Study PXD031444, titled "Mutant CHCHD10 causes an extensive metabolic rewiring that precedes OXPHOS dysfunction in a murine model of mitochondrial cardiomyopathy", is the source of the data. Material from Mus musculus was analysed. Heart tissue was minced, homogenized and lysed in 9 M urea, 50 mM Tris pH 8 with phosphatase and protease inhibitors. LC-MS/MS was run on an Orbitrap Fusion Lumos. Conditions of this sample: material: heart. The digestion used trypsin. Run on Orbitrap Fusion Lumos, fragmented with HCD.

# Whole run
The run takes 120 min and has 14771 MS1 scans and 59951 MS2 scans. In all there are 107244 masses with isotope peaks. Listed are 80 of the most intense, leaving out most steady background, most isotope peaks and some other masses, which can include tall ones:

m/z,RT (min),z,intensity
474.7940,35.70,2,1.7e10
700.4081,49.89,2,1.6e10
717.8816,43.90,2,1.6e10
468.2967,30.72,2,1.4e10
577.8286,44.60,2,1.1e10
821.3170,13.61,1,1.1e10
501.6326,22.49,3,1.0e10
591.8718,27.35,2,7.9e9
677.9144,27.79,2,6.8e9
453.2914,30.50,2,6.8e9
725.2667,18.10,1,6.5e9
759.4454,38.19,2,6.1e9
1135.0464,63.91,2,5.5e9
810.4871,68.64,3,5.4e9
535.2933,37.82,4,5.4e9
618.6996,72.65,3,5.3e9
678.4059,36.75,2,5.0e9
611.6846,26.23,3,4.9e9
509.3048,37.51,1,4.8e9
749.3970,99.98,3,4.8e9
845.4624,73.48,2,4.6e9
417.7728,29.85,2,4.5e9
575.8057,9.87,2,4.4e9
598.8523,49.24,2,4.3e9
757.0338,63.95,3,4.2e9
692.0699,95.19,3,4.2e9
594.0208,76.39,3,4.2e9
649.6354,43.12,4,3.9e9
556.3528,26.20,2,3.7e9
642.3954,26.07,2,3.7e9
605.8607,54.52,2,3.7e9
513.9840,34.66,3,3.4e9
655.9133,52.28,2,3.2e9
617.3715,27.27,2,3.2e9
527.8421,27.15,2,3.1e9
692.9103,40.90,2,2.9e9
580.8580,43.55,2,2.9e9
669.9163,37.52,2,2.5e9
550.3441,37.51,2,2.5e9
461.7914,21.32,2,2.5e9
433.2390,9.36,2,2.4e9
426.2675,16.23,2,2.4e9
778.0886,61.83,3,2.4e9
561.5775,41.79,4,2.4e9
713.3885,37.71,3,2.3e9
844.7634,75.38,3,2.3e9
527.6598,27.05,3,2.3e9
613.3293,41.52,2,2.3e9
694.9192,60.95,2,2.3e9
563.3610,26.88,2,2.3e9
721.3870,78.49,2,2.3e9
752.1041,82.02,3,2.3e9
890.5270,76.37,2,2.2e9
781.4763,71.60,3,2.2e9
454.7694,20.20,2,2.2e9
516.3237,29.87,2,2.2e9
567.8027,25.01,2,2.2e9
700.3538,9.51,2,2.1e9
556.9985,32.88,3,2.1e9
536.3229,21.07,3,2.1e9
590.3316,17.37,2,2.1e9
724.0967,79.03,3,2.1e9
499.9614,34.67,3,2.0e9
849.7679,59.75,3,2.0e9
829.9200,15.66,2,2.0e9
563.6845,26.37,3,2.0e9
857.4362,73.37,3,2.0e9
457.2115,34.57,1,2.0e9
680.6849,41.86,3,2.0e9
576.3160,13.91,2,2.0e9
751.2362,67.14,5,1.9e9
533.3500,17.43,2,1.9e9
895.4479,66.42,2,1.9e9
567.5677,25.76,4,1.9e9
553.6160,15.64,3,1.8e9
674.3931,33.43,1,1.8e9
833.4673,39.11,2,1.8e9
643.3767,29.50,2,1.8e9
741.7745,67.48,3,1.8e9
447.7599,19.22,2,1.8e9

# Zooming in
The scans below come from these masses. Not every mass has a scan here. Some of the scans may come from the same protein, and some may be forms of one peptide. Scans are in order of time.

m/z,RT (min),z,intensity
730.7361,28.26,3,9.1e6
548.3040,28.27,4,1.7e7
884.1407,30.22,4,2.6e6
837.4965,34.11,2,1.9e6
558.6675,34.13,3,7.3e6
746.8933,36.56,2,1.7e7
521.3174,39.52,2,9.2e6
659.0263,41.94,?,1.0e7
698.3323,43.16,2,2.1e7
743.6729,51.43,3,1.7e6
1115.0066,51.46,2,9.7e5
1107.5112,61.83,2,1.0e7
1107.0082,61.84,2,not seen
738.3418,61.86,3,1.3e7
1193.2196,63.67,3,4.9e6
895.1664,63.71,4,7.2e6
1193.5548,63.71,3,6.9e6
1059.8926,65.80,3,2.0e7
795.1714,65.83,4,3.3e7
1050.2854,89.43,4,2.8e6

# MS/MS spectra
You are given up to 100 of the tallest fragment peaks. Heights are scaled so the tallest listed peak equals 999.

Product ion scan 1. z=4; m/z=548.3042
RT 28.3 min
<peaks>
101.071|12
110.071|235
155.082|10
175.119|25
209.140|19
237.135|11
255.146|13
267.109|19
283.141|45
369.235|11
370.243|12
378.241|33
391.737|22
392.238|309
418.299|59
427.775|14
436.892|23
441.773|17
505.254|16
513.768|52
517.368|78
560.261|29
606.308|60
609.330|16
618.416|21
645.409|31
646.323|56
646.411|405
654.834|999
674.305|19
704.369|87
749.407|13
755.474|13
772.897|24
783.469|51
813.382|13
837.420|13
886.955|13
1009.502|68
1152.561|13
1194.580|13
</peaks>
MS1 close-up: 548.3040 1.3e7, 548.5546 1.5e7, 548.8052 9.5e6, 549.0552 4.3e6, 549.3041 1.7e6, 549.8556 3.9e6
Candidates:
  [TMTpro]-LVEHVPGQPVRNPQC[Carbamidomethyl]R 99%
Protein: Laminin subunit alpha-2 (Lama2, Q60675)
Annotated peaks: 175.119: y1 +R, 560.261: y4 +PQC[Carbamidomethyl], 674.305: y5 +N, 513.768: y8²⁺ +PVR, 606.308: y10²⁺ +GQ, 654.834: y11²⁺ +P, 436.892: y11³⁺, 704.369: y12²⁺ +V, 772.897: y13²⁺ +H, 837.420: y14²⁺ +E, 886.955: y15²⁺ +V, 418.299: b1 +[TMTpro]-L, 517.368: b2 +V, 646.411: b3 +E, 783.469: b4 +H, 392.238: b4²⁺, 441.773: b5²⁺ +V, 813.382: y6-NH3, 1009.502: y8-NH3, 505.254: y8-NH3²⁺, 1194.580: y10-NH3, 646.323: y11-NH3²⁺, 618.416: a3, 755.474: a4, 155.082: int PG, 209.140: int HV-CO, 237.135: int HV, 267.109: int EH, 283.141: int PGQ, 101.071: Imm-Q, 110.071: Imm-H

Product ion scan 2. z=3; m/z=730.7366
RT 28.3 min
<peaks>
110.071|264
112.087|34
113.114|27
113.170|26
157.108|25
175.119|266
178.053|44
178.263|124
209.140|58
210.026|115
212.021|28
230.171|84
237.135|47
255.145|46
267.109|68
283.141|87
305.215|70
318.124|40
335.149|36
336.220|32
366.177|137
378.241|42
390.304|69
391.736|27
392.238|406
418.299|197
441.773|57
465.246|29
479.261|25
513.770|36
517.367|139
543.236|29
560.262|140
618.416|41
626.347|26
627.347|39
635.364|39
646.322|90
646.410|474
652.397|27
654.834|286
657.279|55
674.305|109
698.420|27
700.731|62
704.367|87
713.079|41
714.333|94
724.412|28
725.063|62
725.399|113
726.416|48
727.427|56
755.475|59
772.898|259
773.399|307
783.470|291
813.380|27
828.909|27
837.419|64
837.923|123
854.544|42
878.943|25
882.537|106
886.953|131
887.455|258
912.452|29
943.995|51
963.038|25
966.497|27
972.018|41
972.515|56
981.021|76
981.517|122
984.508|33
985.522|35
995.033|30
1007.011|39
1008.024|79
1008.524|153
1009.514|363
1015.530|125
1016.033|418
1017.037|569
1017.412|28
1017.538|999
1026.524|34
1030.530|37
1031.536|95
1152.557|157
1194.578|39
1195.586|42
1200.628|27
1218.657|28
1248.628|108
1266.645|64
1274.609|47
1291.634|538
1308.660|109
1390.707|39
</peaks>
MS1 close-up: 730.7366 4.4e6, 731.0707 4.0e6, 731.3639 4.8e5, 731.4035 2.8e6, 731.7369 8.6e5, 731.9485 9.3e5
The same neutral mass as scan 1, at another charge and at about the same time. Shared peaks include that scan's y4, y5, y8²⁺, y11²⁺, y12²⁺, y13²⁺, y14²⁺ and y15²⁺.
Candidates:
  [TMTpro]-LVEHVPGQPVRNPQC[Carbamidomethyl]R 99%
Protein: Laminin subunit alpha-2 (Lama2, Q60675)
Annotated peaks: 175.119: y1 +R, 335.149: y2 +C[Carbamidomethyl], 560.262: y4 +PQ, 674.305: y5 +N, 465.246: y7²⁺ +VR, 1026.524: y8 +P, 513.770: y8²⁺, 1308.660: y11 +PGQ, 654.834: y11²⁺, 704.367: y12²⁺ +V, 772.898: y13²⁺ +H, 837.419: y14²⁺ +E, 886.953: y15²⁺ +V, 418.299: b1 +[TMTpro]-L, 517.367: b2 +V, 646.410: b3 +E, 783.470: b4 +H, 392.238: b4²⁺, 882.537: b5 +V, 441.773: b5²⁺, 157.108: y1-H2O, 318.124: y2-NH3, 543.236: y4-NH3, 657.279: y5-NH3, 813.380: y6-NH3, 912.452: y7-NH3, 1194.578: y10-NH3, 1291.634: y11-NH3, 646.322: y11-NH3²⁺, 1390.707: y12-NH3, 828.909: y14-NH3²⁺, 390.304: a1, 618.416: a3, 755.475: a4, 854.544: a5, 725.063: p-NH3³⁺, 209.140: int HV-CO, 237.135: int HV, 267.109: int EH, 283.141: int PGQ, 366.177: int VEH, 479.261: int PGQPV, 635.364: int PGQPVR, 110.071: Imm-H, 112.087: Imm-R-NH3, 305.215: whole tag, 725.399: p-NH3³⁺ 13C, 773.399: y13²⁺ 13C, 837.923: y14²⁺ 13C, 887.455: y15²⁺ 13C, 1195.586: y10-NH3 13C

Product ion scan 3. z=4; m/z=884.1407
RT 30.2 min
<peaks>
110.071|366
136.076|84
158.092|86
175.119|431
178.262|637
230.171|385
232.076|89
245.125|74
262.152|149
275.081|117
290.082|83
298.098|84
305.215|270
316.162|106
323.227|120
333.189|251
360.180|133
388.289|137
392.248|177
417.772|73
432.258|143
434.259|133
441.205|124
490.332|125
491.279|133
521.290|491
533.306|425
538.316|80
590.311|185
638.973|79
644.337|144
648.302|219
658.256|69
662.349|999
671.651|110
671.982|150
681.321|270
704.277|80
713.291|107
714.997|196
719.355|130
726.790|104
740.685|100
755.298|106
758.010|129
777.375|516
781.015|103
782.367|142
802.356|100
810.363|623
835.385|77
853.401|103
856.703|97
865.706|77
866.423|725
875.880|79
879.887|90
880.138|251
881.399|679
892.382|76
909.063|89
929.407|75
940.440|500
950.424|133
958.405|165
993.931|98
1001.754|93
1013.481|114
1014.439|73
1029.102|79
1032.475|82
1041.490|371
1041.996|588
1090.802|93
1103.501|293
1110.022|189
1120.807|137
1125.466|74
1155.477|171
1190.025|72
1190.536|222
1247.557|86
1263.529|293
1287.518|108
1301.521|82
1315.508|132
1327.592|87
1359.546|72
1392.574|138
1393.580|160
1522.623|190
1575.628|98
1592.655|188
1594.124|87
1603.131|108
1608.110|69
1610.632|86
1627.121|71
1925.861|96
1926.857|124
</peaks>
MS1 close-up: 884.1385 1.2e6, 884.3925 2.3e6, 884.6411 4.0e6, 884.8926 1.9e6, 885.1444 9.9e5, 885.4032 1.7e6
Candidates:
  [TMTpro]-SEC[Carbamidomethyl]EAC[Carbamidomethyl]NC[Carbamidomethyl]HGK[TMTpro]AEEC[Carbamidomethyl]YYDETVASR 99%
Protein: Laminin subunit alpha-2 (Lama2, Q60675)
Annotated peaks: 175.119: y1 +R, 262.152: y2 +S, 333.189: y3 +A, 432.258: y4 +V, 533.306: y5 +T, 662.349: y6 +E, 777.375: y7 +D, 940.440: y8 +Y, 1103.501: y9 +Y, 1263.529: y10 +C[Carbamidomethyl], 1392.574: y11 +E, 1592.655: y13 +AE, 1041.490: y15²⁺ +GK[TMTpro], 1110.022: y16²⁺ +H, 392.248: b1 +[TMTpro]-S, 521.290: b2 +E, 681.321: b3 +C[Carbamidomethyl], 810.363: b4 +E, 881.399: b5 +A, 1155.477: b7 +C[Carbamidomethyl]N, 1315.508: b8 +C[Carbamidomethyl], 726.790: b9²⁺ +H, 755.298: b10²⁺ +G, 671.651: b12³⁺ +K[TMTpro]A, 158.092: y1-NH3, 245.125: y2-NH3, 316.162: y3-NH3, 644.337: y6-H2O, 1575.628: y13-NH3, 782.367: a4, 853.401: a5, 1287.518: a8, 879.887: p-NH3⁴⁺, 232.076: int AC[Carbamidomethyl], 275.081: int C[Carbamidomethyl]N, 290.082: int EC[Carbamidomethyl], 298.098: int C[Carbamidomethyl]H, 490.332: int GK[TMTpro], 110.071: Imm-H, 136.076: Imm-Y, 305.215: whole tag, 671.982: b12³⁺ 13C, 880.138: p-NH3⁴⁺ 13C, 1041.996: y15²⁺ 13C, 1393.580: y11 13C

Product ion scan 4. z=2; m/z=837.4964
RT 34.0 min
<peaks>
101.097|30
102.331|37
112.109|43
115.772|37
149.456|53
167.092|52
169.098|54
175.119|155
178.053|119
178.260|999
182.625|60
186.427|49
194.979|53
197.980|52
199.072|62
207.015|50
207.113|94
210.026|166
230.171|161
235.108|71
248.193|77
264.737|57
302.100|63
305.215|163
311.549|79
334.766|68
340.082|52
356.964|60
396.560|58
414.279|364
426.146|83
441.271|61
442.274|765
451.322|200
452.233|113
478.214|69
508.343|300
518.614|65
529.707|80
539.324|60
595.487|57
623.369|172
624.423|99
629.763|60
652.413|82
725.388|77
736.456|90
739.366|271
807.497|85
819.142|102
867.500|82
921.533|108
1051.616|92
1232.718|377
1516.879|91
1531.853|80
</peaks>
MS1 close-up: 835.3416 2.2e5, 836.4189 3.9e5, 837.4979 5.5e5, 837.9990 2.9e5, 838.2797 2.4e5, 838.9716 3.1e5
Candidates:
  [TMTpro]-HPITNAIDGK[TMTpro] 99%
Protein: Laminin subunit alpha-2 (Lama2, Q60675)
Annotated peaks: 451.322: y1 +K[TMTpro], 508.343: y2 +G, 623.369: y3 +D, 736.456: y4 +I, 807.497: y5 +A, 921.533: y6 +N, 1232.718: y9 +PIT, 442.274: b1 +[TMTpro]-H, 539.324: b2 +P, 652.413: b3 +I, 867.500: b5 +TN, 1051.616: b7 +AI, 414.279: a1, 624.423: a3, 305.215: whole tag

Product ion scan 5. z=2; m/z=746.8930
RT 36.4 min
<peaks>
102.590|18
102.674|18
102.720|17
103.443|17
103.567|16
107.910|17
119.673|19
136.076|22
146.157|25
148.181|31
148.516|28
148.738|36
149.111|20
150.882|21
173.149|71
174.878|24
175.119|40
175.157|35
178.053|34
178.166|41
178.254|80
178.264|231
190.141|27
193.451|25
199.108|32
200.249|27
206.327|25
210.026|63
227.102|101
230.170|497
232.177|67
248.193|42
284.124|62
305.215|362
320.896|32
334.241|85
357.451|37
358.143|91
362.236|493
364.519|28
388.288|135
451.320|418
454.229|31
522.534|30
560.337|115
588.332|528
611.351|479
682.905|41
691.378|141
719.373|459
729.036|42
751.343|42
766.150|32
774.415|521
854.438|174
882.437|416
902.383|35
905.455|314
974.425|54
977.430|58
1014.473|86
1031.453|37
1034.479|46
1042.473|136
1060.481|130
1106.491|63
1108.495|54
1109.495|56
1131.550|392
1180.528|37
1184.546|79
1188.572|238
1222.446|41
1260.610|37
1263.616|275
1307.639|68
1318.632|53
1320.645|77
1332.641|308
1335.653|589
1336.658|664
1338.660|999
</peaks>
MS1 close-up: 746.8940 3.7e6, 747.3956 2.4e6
Candidates:
  [TMTpro]-GPEMYC[Carbamidomethyl]K[TMTpro] 99%
Protein: Laminin subunit alpha-2 (Lama2, Q60675)
Annotated peaks: 451.320: y1 +K[TMTpro], 611.351: y2 +C[Carbamidomethyl], 774.415: y3 +Y, 905.455: y4 +M, 1131.550: y6 +PE, 362.236: b1 +[TMTpro]-G, 588.332: b3 +PE, 719.373: b4 +M, 882.437: b5 +Y, 1042.473: b6 +C[Carbamidomethyl], 334.241: a1, 560.337: a3, 691.378: a4, 854.438: a5, 1014.473: a6, 358.143: int PEM, 136.076: Imm-Y, 305.215: whole tag

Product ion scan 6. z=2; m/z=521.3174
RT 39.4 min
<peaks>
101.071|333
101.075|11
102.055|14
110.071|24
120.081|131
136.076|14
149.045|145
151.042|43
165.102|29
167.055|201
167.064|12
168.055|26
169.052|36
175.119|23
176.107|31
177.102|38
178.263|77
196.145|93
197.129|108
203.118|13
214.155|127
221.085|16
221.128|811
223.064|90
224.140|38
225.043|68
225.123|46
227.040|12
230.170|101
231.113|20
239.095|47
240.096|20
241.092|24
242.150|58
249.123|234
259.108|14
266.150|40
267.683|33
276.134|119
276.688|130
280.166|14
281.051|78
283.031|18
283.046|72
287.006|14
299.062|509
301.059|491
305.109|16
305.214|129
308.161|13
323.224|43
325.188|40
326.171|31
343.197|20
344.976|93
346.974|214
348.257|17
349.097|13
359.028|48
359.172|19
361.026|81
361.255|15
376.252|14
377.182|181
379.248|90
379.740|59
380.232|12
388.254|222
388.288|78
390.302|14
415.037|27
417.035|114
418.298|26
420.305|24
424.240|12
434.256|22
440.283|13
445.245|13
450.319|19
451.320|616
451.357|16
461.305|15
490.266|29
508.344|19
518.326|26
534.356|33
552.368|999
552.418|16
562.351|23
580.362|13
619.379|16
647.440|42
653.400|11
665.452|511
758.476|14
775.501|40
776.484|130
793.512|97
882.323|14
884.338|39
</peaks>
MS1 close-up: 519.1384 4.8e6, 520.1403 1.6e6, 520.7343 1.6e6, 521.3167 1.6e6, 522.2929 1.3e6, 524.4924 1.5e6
Candidates:
  AGTFLTK[TMTpro] 70%
Protein: Laminin subunit alpha-2 (Lama2, Q60675), if the peptide is right
Annotated peaks: 451.320: y1 +K[TMTpro], 552.368: y2 +T, 665.452: y3 +L, 377.182: b4, 490.266: b5 +L, 534.356: y2-H2O, 647.440: y3-H2O, 359.172: b4-H2O, 101.071: a2, 120.081: Imm-F, 305.214: whole tag

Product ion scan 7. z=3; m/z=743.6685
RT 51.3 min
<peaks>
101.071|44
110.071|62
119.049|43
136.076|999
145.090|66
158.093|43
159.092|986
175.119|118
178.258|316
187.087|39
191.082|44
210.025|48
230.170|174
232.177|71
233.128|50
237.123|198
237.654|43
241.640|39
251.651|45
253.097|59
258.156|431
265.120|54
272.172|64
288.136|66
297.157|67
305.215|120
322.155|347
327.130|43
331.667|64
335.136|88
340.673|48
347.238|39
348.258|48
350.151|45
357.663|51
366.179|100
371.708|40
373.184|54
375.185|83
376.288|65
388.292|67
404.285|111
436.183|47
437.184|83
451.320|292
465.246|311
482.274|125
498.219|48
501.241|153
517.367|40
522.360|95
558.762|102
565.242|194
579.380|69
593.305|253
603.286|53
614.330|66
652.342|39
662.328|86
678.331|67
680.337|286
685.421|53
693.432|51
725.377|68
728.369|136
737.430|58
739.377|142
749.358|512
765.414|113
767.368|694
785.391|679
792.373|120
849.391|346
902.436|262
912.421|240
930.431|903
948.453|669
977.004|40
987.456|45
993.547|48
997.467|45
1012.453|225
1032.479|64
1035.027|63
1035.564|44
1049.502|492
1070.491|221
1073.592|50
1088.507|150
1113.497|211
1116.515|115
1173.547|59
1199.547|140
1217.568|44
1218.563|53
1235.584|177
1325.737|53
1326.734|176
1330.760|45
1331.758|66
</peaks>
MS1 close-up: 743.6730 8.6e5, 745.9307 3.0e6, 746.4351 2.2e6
Candidates:
  [TMTpro]-C[Carbamidomethyl]QSSYWTYGNIQDM[Oxidation]R 90%
Protein: Laminin subunit alpha-2 (Lama2, Q60675)
Annotated peaks: 175.119: y1 +R, 322.155: y2 +M[Oxidation], 437.184: y3 +D, 565.242: y4 +Q, 678.331: y5 +I, 792.373: y6 +N, 849.391: y7 +G, 1012.453: y8 +Y, 1113.497: y9 +T, 465.246: b1 +[TMTpro]-C[Carbamidomethyl], 593.305: b2 +Q, 680.337: b3 +S, 767.368: b4 +S, 930.431: b5 +Y, 1116.515: b6 +W, 1217.568: b7 +T, 158.093: y1-NH3, 258.156: y2-CH4SO, 373.184: y3-CH4SO, 501.241: y4-CH4SO, 614.330: y5-CH4SO, 728.369: y6-CH4SO, 785.391: y7-CH4SO, 948.453: y8-CH4SO, 498.219: y8-NH3²⁺, 1049.502: y9-CH4SO, 1235.584: y10-CH4SO, 662.328: b3-H2O, 749.358: b4-H2O, 912.421: b5-H2O, 1199.547: b7-H2O, 652.342: a3, 739.377: a4, 902.436: a5, 237.123: int TY-CO, 265.120: int TY, 288.136: int WT, 335.136: int YGN, 350.151: int YW, 436.183: int TYGN, 101.071: Imm-Q, 136.076: Imm-Y, 159.092: Imm-W, 305.215: whole tag, 1218.563: b7 13C

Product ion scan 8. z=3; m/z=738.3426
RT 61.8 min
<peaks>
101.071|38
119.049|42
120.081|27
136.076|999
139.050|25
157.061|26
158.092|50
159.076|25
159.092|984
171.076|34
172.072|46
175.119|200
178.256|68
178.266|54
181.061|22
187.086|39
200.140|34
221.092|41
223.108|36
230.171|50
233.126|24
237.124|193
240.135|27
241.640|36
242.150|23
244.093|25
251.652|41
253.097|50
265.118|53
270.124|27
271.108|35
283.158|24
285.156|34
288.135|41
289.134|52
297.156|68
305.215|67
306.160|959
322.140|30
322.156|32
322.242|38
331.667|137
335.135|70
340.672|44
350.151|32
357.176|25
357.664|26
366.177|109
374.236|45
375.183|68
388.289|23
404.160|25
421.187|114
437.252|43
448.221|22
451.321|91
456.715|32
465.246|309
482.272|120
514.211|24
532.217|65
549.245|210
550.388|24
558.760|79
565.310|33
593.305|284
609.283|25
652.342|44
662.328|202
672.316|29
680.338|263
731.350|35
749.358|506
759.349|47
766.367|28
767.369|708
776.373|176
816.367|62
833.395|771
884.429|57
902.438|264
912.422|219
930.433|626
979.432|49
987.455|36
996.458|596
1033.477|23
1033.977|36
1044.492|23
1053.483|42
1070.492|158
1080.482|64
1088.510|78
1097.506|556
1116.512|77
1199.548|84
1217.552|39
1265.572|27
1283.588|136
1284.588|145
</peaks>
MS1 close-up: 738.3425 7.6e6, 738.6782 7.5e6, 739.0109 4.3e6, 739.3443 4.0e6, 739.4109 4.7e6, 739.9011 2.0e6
Relative to scan 7, this peptide measures about 15.98 Da lighter. Recurring here: that scan's b1, b2, b3, b4, b5, b6, b7 and y1. Shifted by that mass: scan 7's y7 to 833.395, y8 to 996.458, y9 to 1097.506.
Candidates:
  [TMTpro]-C[Carbamidomethyl]QSSYWTYGNIQDMR 99%
Protein: Laminin subunit alpha-2 (Lama2, Q60675)
Annotated peaks: 175.119: y1 +R, 306.160: y2 +M, 421.187: y3 +D, 549.245: y4 +Q, 662.328: y5 +I, 331.667: y5²⁺, 776.373: y6 +N, 833.395: y7 +G, 996.458: y8 +Y, 1097.506: y9 +T, 1283.588: y10 +W, 465.246: b1 +[TMTpro]-C[Carbamidomethyl], 593.305: b2 +Q, 680.338: b3 +S, 767.369: b4 +S, 930.433: b5 +Y, 1116.512: b6 +W, 1217.552: b7 +T, 158.092: y1-NH3, 289.134: y2-NH3, 404.160: y3-NH3, 532.217: y4-NH3, 759.349: y6-NH3, 816.367: y7-NH3, 979.432: y8-NH3, 1080.482: y9-NH3, 1265.572: y10-H2O, 749.358: b4-H2O, 912.422: b5-H2O, 1199.548: b7-H2O, 437.252: a1, 565.310: a2, 652.342: a3, 902.438: a5, 1088.510: a6, 172.072: int GN, 221.092: int YG, 237.124: int TY-CO, 242.150: int IQ, 244.093: int QD, 265.118: int TY, 270.124: int WT-H2O, 285.156: int GNI, 288.135: int WT, 322.140: int TYG, 322.156: int YW-CO, 335.135: int YGN, 350.151: int YW, 357.176: int IQD, 448.221: int YGNI, 101.071: Imm-Q, 136.076: Imm-Y, 159.092: Imm-W, 305.215: whole tag, 1284.588: y10 13C

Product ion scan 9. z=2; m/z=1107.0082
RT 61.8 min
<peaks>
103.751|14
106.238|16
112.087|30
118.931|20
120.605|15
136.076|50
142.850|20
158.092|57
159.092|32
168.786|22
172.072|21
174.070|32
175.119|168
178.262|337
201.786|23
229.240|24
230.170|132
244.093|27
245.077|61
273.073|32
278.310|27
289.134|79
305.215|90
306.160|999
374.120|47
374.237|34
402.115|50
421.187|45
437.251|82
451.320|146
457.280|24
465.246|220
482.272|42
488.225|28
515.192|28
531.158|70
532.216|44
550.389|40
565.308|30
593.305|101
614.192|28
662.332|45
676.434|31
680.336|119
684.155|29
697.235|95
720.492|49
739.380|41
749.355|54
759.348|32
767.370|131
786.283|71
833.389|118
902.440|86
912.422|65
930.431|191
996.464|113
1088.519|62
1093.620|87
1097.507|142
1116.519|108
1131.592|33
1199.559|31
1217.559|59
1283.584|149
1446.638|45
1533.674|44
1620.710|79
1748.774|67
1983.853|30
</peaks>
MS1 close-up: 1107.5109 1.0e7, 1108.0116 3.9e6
The same neutral mass as scan 8, at another charge and at about the same time. The peaks in common include that scan's y1, y2, y3, y5, y7, y8, y9 and y10.
Candidates:
  [TMTpro]-C[Carbamidomethyl]QSSYWTYGNIQDMR 99%
Protein: Laminin subunit alpha-2 (Lama2, Q60675)
Annotated peaks: 175.119: y1 +R, 306.160: y2 +M, 421.187: y3 +D, 662.332: y5 +IQ, 833.389: y7 +GN, 996.464: y8 +Y, 1097.507: y9 +T, 1283.584: y10 +W, 1446.638: y11 +Y, 1533.674: y12 +S, 1620.710: y13 +S, 1748.774: y14 +Q, 465.246: b1 +[TMTpro]-C[Carbamidomethyl], 593.305: b2 +Q, 680.336: b3 +S, 767.370: b4 +S, 930.431: b5 +Y, 1116.519: b6 +W, 1217.559: b7 +T, 158.092: y1-NH3, 289.134: y2-NH3, 532.216: y4-NH3, 759.348: y6-NH3, 749.355: b4-H2O, 912.422: b5-H2O, 1199.559: b7-H2O, 437.251: a1, 565.308: a2, 902.440: a5, 1088.519: a6, 172.072: int GN, 244.093: int QD, 112.087: Imm-R-NH3, 136.076: Imm-Y, 159.092: Imm-W, 305.215: whole tag

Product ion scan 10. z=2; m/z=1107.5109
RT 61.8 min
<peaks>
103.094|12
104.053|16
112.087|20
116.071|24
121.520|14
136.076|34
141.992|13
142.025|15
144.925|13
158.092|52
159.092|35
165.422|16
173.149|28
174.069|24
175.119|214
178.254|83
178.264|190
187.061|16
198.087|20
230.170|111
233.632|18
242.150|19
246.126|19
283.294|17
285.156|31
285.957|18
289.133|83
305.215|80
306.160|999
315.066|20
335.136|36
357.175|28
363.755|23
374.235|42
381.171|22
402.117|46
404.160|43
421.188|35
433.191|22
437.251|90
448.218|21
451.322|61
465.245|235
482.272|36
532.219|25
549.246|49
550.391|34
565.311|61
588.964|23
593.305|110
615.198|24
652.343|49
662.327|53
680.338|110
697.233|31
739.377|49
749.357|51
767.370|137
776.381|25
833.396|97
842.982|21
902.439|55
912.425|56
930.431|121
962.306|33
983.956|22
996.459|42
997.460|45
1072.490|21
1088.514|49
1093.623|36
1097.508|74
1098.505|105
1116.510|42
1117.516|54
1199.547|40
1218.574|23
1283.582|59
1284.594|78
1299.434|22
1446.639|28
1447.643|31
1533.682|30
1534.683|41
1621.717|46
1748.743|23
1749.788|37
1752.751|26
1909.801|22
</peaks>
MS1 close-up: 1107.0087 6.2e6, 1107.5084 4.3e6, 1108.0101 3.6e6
Candidates:
  [TMTpro]-C[Carbamidomethyl]QSSYWTYGNIQDMR via the M+1 peak 99%
Protein: Laminin subunit alpha-2 (Lama2, Q60675)
Annotated peaks: 175.119: y1 +R, 306.160: y2 +M, 421.188: y3 +D, 549.246: y4 +Q, 662.327: y5 +I, 776.381: y6 +N, 833.396: y7 +G, 996.459: y8 +Y, 1097.508: y9 +T, 1283.582: y10 +W, 1446.639: y11 +Y, 1533.682: y12 +S, 465.245: b1 +[TMTpro]-C[Carbamidomethyl], 593.305: b2 +Q, 680.338: b3 +S, 767.370: b4 +S, 930.431: b5 +Y, 1116.510: b6 +W, 158.092: y1-NH3, 289.133: y2-NH3, 404.160: y3-NH3, 532.219: y4-NH3, 749.357: b4-H2O, 912.425: b5-H2O, 1199.547: b7-H2O, 437.251: a1, 565.311: a2, 652.343: a3, 739.377: a4, 902.439: a5, 1088.514: a6, 1098.505: p-NH3²⁺, 242.150: int IQ, 285.156: int GNI, 335.136: int YGN, 357.175: int IQD, 448.218: int YGNI, 104.053: Imm-M, 112.087: Imm-R-NH3, 136.076: Imm-Y, 159.092: Imm-W, 305.215: whole tag, 997.460: y8 13C, 1117.516: b6 13C, 1284.594: y10 13C, 1447.643: y11 13C, 1534.683: y12 13C

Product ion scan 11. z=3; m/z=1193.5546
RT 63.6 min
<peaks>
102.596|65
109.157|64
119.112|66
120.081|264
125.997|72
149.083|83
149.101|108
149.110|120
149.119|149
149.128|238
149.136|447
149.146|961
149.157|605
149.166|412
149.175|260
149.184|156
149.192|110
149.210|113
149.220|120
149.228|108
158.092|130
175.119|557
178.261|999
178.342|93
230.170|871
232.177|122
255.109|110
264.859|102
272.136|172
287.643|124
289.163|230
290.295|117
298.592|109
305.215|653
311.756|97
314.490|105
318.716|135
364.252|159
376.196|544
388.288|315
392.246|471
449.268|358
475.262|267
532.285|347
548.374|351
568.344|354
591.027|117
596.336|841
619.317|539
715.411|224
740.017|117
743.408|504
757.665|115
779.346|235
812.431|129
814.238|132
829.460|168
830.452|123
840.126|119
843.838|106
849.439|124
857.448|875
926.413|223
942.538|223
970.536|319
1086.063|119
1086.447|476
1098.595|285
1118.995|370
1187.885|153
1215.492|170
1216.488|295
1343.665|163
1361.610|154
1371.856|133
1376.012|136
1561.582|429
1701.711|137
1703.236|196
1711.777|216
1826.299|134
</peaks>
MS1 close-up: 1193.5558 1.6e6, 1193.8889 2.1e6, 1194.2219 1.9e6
Candidates:
  [TMTpro]-SGFFNLQEDNQK[TMTpro]GC[Carbamidomethyl]EEC[Carbamidomethyl]FC[Carbamidomethyl]SGVSNR via the M+1 peak 65%
  [TMTpro]-SGFFNLQEDN[Deamidated]QK[TMTpro]GC[Carbamidomethyl]EEC[Carbamidomethyl]FC[Carbamidomethyl]SGVSNR 30%
  [TMTpro]-SGFFNLQEDNQ[Deamidated]K[TMTpro]GC[Carbamidomethyl]EEC[Carbamidomethyl]FC[Carbamidomethyl]SGVSNR 5%
Protein: Laminin subunit alpha-2 (Lama2, Q60675)
Annotated peaks (top candidate): 175.119: y1 +R, 289.163: y2 +N, 376.196: y3 +S, 475.262: y4 +V, 532.285: y5 +G, 619.317: y6 +S, 779.346: y7 +C[Carbamidomethyl], 926.413: y8 +F, 1086.447: y9 +C[Carbamidomethyl], 1215.492: y10 +E, 1561.582: y13 +GC[Carbamidomethyl]E, 392.246: b1 +[TMTpro]-S, 449.268: b2 +G, 596.336: b3 +F, 743.408: b4 +F, 857.448: b5 +N, 970.536: b6 +L, 1098.595: b7 +Q, 158.092: y1-NH3, 272.136: y2-NH3, 364.252: a1, 568.344: a3, 715.411: a4, 942.538: a6, 120.081: Imm-F, 305.215: whole tag, 1216.488: y10 13C

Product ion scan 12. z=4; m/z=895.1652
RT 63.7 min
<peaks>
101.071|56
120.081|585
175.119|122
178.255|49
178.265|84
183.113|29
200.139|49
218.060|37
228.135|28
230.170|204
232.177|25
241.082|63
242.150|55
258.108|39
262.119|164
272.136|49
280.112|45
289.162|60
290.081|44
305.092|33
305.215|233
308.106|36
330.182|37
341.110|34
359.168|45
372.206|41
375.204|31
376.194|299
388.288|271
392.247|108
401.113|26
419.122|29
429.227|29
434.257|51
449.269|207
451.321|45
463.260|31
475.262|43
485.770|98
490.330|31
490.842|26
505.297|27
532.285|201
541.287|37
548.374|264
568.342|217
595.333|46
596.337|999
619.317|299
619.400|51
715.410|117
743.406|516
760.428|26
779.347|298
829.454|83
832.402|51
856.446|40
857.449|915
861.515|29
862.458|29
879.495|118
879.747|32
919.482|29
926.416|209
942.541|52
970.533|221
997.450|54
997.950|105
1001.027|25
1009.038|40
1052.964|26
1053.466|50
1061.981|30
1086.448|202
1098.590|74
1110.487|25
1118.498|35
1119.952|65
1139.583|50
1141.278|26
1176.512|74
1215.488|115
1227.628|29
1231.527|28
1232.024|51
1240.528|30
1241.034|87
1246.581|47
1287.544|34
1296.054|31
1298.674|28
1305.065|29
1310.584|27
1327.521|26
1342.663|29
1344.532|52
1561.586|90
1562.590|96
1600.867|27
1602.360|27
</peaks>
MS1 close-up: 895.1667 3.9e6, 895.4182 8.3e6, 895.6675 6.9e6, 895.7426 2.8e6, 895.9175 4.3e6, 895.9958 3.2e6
Candidates:
  [TMTpro]-SGFFNLQEDNQK[TMTpro]GC[Carbamidomethyl]EEC[Carbamidomethyl]FC[Carbamidomethyl]SGVSNR 99%
Protein: Laminin subunit alpha-2 (Lama2, Q60675)
Annotated peaks: 175.119: y1 +R, 289.162: y2 +N, 376.194: y3 +S, 475.262: y4 +V, 532.285: y5 +G, 619.317: y6 +S, 779.347: y7 +C[Carbamidomethyl], 926.416: y8 +F, 1086.448: y9 +C[Carbamidomethyl], 1215.488: y10 +E, 1344.532: y11 +E, 1561.586: y13 +GC[Carbamidomethyl], 997.450: y14²⁺ +K[TMTpro], 1118.498: y16²⁺ +NQ, 1240.528: y18²⁺ +ED, 392.247: b1 +[TMTpro]-S, 449.269: b2 +G, 596.337: b3 +F, 743.406: b4 +F, 857.449: b5 +N, 970.533: b6 +L, 1098.590: b7 +Q, 1227.628: b8 +E, 1342.663: b9 +D, 1009.038: b12²⁺ +NQK[TMTpro], 272.136: y2-NH3, 359.168: y3-NH3, 1052.964: y15-NH3²⁺, 1231.527: y18-H2O²⁺, 1232.024: y18-NH3²⁺, 1296.054: y19-NH3²⁺, 568.342: a3, 715.410: a4, 829.454: a5, 942.541: a6, 200.139: int NL-CO, 218.060: int GC[Carbamidomethyl], 228.135: int NL, 242.150: int LQ, 258.108: int QE, 262.119: int FN, 280.112: int C[Carbamidomethyl]F-CO, 290.081: int C[Carbamidomethyl]E, 305.092: int C[Carbamidomethyl]SG, 308.106: int C[Carbamidomethyl]F, 375.204: int FNL, 401.113: int C[Carbamidomethyl]EE-H2O, 419.122: int C[Carbamidomethyl]EE, 490.330: int K[TMTpro]G, 101.071: Imm-Q, 120.081: Imm-F, 305.215: whole tag, 997.950: y14²⁺ 13C, 1053.466: y15-NH3²⁺ 13C, 1562.590: y13 13C

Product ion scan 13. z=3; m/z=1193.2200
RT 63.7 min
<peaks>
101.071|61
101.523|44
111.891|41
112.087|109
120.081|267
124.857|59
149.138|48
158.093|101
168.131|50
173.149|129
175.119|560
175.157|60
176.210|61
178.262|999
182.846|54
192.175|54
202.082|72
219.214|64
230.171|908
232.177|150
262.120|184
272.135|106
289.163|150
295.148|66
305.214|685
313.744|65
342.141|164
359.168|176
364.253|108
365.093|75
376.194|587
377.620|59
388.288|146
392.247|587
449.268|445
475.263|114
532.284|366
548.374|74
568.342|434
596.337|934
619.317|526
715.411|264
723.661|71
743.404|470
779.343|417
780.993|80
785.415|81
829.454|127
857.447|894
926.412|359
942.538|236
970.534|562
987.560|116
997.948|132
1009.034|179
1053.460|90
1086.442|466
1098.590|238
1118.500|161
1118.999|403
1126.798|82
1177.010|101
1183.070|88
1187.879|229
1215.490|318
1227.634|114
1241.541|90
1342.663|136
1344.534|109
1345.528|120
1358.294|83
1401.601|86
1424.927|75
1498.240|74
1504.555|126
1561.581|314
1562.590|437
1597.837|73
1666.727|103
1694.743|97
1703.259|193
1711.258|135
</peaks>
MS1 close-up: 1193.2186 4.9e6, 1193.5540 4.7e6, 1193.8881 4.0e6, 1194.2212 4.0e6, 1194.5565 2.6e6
Same neutral mass as scan 12, at another charge and at about the same time. The peaks in common include scan 12's y6, y7, y8, y9, y10, y11, y13 and y16²⁺.
Candidates:
  [TMTpro]-SGFFNLQEDNQK[TMTpro]GC[Carbamidomethyl]EEC[Carbamidomethyl]FC[Carbamidomethyl]SGVSNR 99%
Protein: Laminin subunit alpha-2 (Lama2, Q60675)
Annotated peaks: 175.119: y1 +R, 289.163: y2 +N, 376.194: y3 +S, 475.263: y4 +V, 532.284: y5 +G, 619.317: y6 +S, 779.343: y7 +C[Carbamidomethyl], 926.412: y8 +F, 1086.442: y9 +C[Carbamidomethyl], 1215.490: y10 +E, 1344.534: y11 +E, 1504.555: y12 +C[Carbamidomethyl], 1561.581: y13 +G, 1118.500: y16²⁺ +NQK[TMTpro], 392.247: b1 +[TMTpro]-S, 449.268: b2 +G, 596.337: b3 +F, 743.404: b4 +F, 857.447: b5 +N, 970.534: b6 +L, 1098.590: b7 +Q, 1227.634: b8 +E, 1342.663: b9 +D, 1009.034: b12²⁺ +NQK[TMTpro], 158.093: y1-NH3, 272.135: y2-NH3, 359.168: y3-NH3, 364.253: a1, 568.342: a3, 715.411: a4, 829.454: a5, 942.538: a6, 202.082: int SN, 262.120: int FN, 101.071: Imm-Q, 112.087: Imm-R-NH3, 120.081: Imm-F, 305.214: whole tag, 1118.999: y16²⁺ 13C, 1345.528: y11 13C, 1562.590: y13 13C

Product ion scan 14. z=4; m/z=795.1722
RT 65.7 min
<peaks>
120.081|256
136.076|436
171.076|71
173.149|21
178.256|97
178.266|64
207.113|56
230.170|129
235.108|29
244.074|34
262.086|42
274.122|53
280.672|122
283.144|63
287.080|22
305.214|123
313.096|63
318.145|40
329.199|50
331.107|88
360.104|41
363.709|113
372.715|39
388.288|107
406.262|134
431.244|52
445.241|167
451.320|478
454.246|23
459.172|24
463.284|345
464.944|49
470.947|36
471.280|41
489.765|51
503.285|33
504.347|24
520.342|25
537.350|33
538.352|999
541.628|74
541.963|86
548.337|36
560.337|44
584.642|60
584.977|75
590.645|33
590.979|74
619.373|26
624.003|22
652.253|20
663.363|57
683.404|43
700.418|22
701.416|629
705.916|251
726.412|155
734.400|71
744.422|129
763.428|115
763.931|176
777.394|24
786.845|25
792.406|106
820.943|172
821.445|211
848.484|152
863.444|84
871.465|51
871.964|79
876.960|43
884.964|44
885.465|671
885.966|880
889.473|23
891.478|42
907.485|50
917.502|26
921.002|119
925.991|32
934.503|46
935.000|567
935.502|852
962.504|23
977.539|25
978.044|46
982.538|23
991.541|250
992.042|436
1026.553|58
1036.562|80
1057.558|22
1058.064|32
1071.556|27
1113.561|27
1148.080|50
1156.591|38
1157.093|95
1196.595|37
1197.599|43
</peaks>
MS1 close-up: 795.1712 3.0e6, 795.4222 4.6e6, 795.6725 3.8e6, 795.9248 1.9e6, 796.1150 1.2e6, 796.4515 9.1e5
Candidates:
  [TMTpro]-TGPPSYAK[TMTpro]DDEVIC[Carbamidomethyl]TSFYSK[TMTpro] 99%
Protein: Laminin subunit alpha-2 (Lama2, Q60675)
Annotated peaks: 451.320: y1 +K[TMTpro], 538.352: y2 +S, 701.416: y3 +Y, 848.484: y4 +F, 1036.562: y6 +TS, 1196.595: y7 +C[Carbamidomethyl], 406.262: b1 +[TMTpro]-T, 463.284: b2 +G, 560.337: b3 +P, 744.422: b5 +PS, 907.485: b6 +Y, 705.916: b8²⁺ +AK[TMTpro], 763.428: b9²⁺ +D, 820.943: b10²⁺ +D, 885.465: b11²⁺ +E, 935.000: b12²⁺ +V, 991.541: b13²⁺ +I, 1071.556: b14²⁺ +C[Carbamidomethyl], 520.342: y2-H2O, 683.404: y3-H2O, 917.502: y5-H2O, 726.412: b5-H2O, 889.473: b6-H2O, 925.991: b12-H2O²⁺, 982.538: b13-H2O²⁺, 1113.561: b15-NH3²⁺, 1156.591: b16-H2O²⁺, 1157.093: b16-NH3²⁺, 207.113: int YA-CO, 235.108: int YA, 244.074: int C[Carbamidomethyl]T-H2O, 262.086: int C[Carbamidomethyl]T, 274.122: int IC[Carbamidomethyl], 360.104: int DDE, 459.172: int DDEV, 504.347: int AK[TMTpro], 548.337: int K[TMTpro]D, 619.373: int AK[TMTpro]D, 663.363: int K[TMTpro]DD, 734.400: int AK[TMTpro]DD, 792.406: int K[TMTpro]DDE, 120.081: Imm-F, 136.076: Imm-Y, 305.214: whole tag, 763.931: b9²⁺ 13C, 821.445: b10²⁺ 13C, 885.966: b11²⁺ 13C, 935.502: b12²⁺ 13C, 992.042: b13²⁺ 13C, 1197.599: y7 13C

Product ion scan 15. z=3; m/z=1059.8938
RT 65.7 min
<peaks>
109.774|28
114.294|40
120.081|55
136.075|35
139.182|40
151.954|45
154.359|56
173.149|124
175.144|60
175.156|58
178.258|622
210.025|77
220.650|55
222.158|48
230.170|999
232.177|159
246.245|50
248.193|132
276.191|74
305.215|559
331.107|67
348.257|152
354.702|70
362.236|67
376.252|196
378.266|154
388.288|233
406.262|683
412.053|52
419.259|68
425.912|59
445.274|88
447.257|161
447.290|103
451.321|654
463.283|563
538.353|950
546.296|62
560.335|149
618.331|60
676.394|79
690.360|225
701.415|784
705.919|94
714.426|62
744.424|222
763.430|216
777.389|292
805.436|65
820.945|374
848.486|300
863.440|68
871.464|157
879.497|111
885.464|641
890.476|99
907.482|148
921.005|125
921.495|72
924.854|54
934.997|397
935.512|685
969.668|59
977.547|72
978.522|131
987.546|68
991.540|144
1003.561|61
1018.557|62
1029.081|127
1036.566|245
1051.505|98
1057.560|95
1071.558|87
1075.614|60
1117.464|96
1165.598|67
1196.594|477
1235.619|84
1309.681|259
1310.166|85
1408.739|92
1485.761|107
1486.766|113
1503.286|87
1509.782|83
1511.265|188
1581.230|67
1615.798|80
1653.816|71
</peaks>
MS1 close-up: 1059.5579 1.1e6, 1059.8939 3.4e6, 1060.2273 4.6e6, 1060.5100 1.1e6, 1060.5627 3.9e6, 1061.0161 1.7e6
Same neutral mass as scan 14, in a different charge state and at about the same time. Recurring here: scan 14's b13²⁺, b14²⁺, y1, y2, y3, y4, y6 and y7.
Candidates:
  [TMTpro]-TGPPSYAK[TMTpro]DDEVIC[Carbamidomethyl]TSFYSK[TMTpro] 99%
Protein: Laminin subunit alpha-2 (Lama2, Q60675)
Annotated peaks: 451.321: y1 +K[TMTpro], 538.353: y2 +S, 701.415: y3 +Y, 848.486: y4 +F, 935.512: y5 +S, 1036.566: y6 +T, 1196.594: y7 +C[Carbamidomethyl], 1309.681: y8 +I, 1408.739: y9 +V, 406.262: b1 +[TMTpro]-T, 463.283: b2 +G, 560.335: b3 +P, 744.424: b5 +PS, 907.482: b6 +Y, 978.522: b7 +A, 705.919: b8²⁺ +K[TMTpro], 763.430: b9²⁺ +D, 820.945: b10²⁺ +D, 885.464: b11²⁺ +E, 934.997: b12²⁺ +V, 991.540: b13²⁺ +I, 1071.558: b14²⁺ +C[Carbamidomethyl], 1165.598: b16²⁺ +TS, 1018.557: y6-H2O, 445.274: b2-H2O, 378.266: a1, 120.081: Imm-F, 136.075: Imm-Y, 305.215: whole tag

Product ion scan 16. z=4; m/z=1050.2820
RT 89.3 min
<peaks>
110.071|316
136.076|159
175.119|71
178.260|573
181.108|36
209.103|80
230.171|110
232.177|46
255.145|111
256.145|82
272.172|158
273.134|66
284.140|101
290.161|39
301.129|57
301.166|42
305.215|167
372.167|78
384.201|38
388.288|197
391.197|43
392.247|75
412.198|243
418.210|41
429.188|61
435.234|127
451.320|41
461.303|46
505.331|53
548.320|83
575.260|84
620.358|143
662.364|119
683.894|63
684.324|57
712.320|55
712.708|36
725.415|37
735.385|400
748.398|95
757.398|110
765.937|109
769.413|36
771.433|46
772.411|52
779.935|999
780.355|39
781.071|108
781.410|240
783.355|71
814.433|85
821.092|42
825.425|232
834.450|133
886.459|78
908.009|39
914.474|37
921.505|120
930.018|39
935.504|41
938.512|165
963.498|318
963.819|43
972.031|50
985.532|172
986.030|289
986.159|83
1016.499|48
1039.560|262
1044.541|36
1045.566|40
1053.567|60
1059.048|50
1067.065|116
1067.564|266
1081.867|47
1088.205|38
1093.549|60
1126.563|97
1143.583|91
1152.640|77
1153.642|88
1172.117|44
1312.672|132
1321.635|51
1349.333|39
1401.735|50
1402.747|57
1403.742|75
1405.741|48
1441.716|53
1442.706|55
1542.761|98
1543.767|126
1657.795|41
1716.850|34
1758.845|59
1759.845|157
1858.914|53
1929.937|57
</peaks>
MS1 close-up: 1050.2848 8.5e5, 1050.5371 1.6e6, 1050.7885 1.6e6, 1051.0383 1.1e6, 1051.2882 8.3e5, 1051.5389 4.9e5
Candidates:
  [TMTpro]-SLDDVEYK[TMTpro]PWQYHAVTDTEC[Carbamidomethyl]LTLYNIYPR 99%
Protein: Laminin subunit alpha-2 (Lama2, Q60675)
Annotated peaks: 175.119: y1 +R, 272.172: y2 +P, 435.234: y3 +Y, 548.320: y4 +I, 662.364: y5 +N, 825.425: y6 +Y, 938.512: y7 +L, 1039.560: y8 +T, 1152.640: y9 +L, 1312.672: y10 +C[Carbamidomethyl], 1441.716: y11 +E, 1542.761: y12 +T, 1657.795: y13 +D, 1758.845: y14 +T, 392.247: b1 +[TMTpro]-S, 505.331: b2 +L, 620.358: b3 +D, 735.385: b4 +D, 834.450: b5 +V, 963.498: b6 +E, 1126.563: b7 +Y, 779.935: b8²⁺ +K[TMTpro], 921.505: b10²⁺ +PW, 985.532: b11²⁺ +Q, 1067.065: b12²⁺ +Y, 757.398: b13³⁺ +H, 781.071: b14³⁺ +A, 255.145: y2-NH3, 418.210: y3-NH3, 935.504: a6, 181.108: int HA-CO, 209.103: int HA, 256.145: int PW-CO, 273.134: int YH-CO, 284.140: int PW, 301.129: int YH, 372.167: int YHA, 391.197: int LYN, 412.198: int PWQ, 429.188: int QYH, 575.260: int PWQY, 712.320: int PWQYH, 725.415: int EYK[TMTpro], 783.355: int PWQYHA, 110.071: Imm-H, 136.076: Imm-Y, 305.215: whole tag, 781.410: b14³⁺ 13C, 986.030: b11²⁺ 13C, 1067.564: b12²⁺ 13C, 1153.642: y9 13C, 1543.767: y12 13C

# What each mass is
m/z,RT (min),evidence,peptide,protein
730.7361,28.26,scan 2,[TMTpro]-LVEHVPGQPVRNPQC[Carbamidomethyl]R,Lama2
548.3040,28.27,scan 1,[TMTpro]-LVEHVPGQPVRNPQC[Carbamidomethyl]R,Lama2
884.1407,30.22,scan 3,[TMTpro]-SEC[Carbamidomethyl]EAC[Carbamidomethyl]NC[Carbamidomethyl]HGK[TMTpro]AEEC[Carbamidomethyl]YYDETVASR,Lama2
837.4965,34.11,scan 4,[TMTpro]-HPITNAIDGK[TMTpro],Lama2
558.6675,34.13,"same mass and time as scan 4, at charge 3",[TMTpro]-HPITNAIDGK[TMTpro],Lama2
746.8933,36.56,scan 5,[TMTpro]-GPEMYC[Carbamidomethyl]K[TMTpro],Lama2
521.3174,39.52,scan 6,AGTFLTK[TMTpro] (uncertain),"Lama2, if the peptide is right"
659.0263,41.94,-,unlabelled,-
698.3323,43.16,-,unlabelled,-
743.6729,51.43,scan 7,[TMTpro]-C[Carbamidomethyl]QSSYWTYGNIQDM[Oxidation]R,Lama2
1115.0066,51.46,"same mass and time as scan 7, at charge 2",[TMTpro]-C[Carbamidomethyl]QSSYWTYGNIQDM[Oxidation]R,Lama2
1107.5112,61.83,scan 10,[TMTpro]-C[Carbamidomethyl]QSSYWTYGNIQDMR via the M+1 peak,Lama2
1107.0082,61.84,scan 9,[TMTpro]-C[Carbamidomethyl]QSSYWTYGNIQDMR,Lama2
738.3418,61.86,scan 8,[TMTpro]-C[Carbamidomethyl]QSSYWTYGNIQDMR,Lama2
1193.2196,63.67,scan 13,[TMTpro]-SGFFNLQEDNQK[TMTpro]GC[Carbamidomethyl]EEC[Carbamidomethyl]FC[Carbamidomethyl]SGVSNR,Lama2
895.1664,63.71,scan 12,[TMTpro]-SGFFNLQEDNQK[TMTpro]GC[Carbamidomethyl]EEC[Carbamidomethyl]FC[Carbamidomethyl]SGVSNR,Lama2
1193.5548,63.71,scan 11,[TMTpro]-SGFFNLQEDNQK[TMTpro]GC[Carbamidomethyl]EEC[Carbamidomethyl]FC[Carbamidomethyl]SGVSNR via the M+1 peak (uncertain),Lama2
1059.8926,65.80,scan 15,[TMTpro]-TGPPSYAK[TMTpro]DDEVIC[Carbamidomethyl]TSFYSK[TMTpro],Lama2
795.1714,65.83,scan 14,[TMTpro]-TGPPSYAK[TMTpro]DDEVIC[Carbamidomethyl]TSFYSK[TMTpro],Lama2
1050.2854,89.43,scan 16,[TMTpro]-SLDDVEYK[TMTpro]PWQYHAVTDTEC[Carbamidomethyl]LTLYNIYPR,Lama2

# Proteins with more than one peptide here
- Scans 1, 2, 3, 4, 5, 7, 8, 9, 10, 11, 12, 13, 14, 15 and 16: 8 peptides of Laminin subunit alpha-2 (Lama2, Q60675). These scans cover residues 58-80, 93-102, 153-201, 335-358 and 498-537 of its 3118 residues. Scan 6 may belong here too.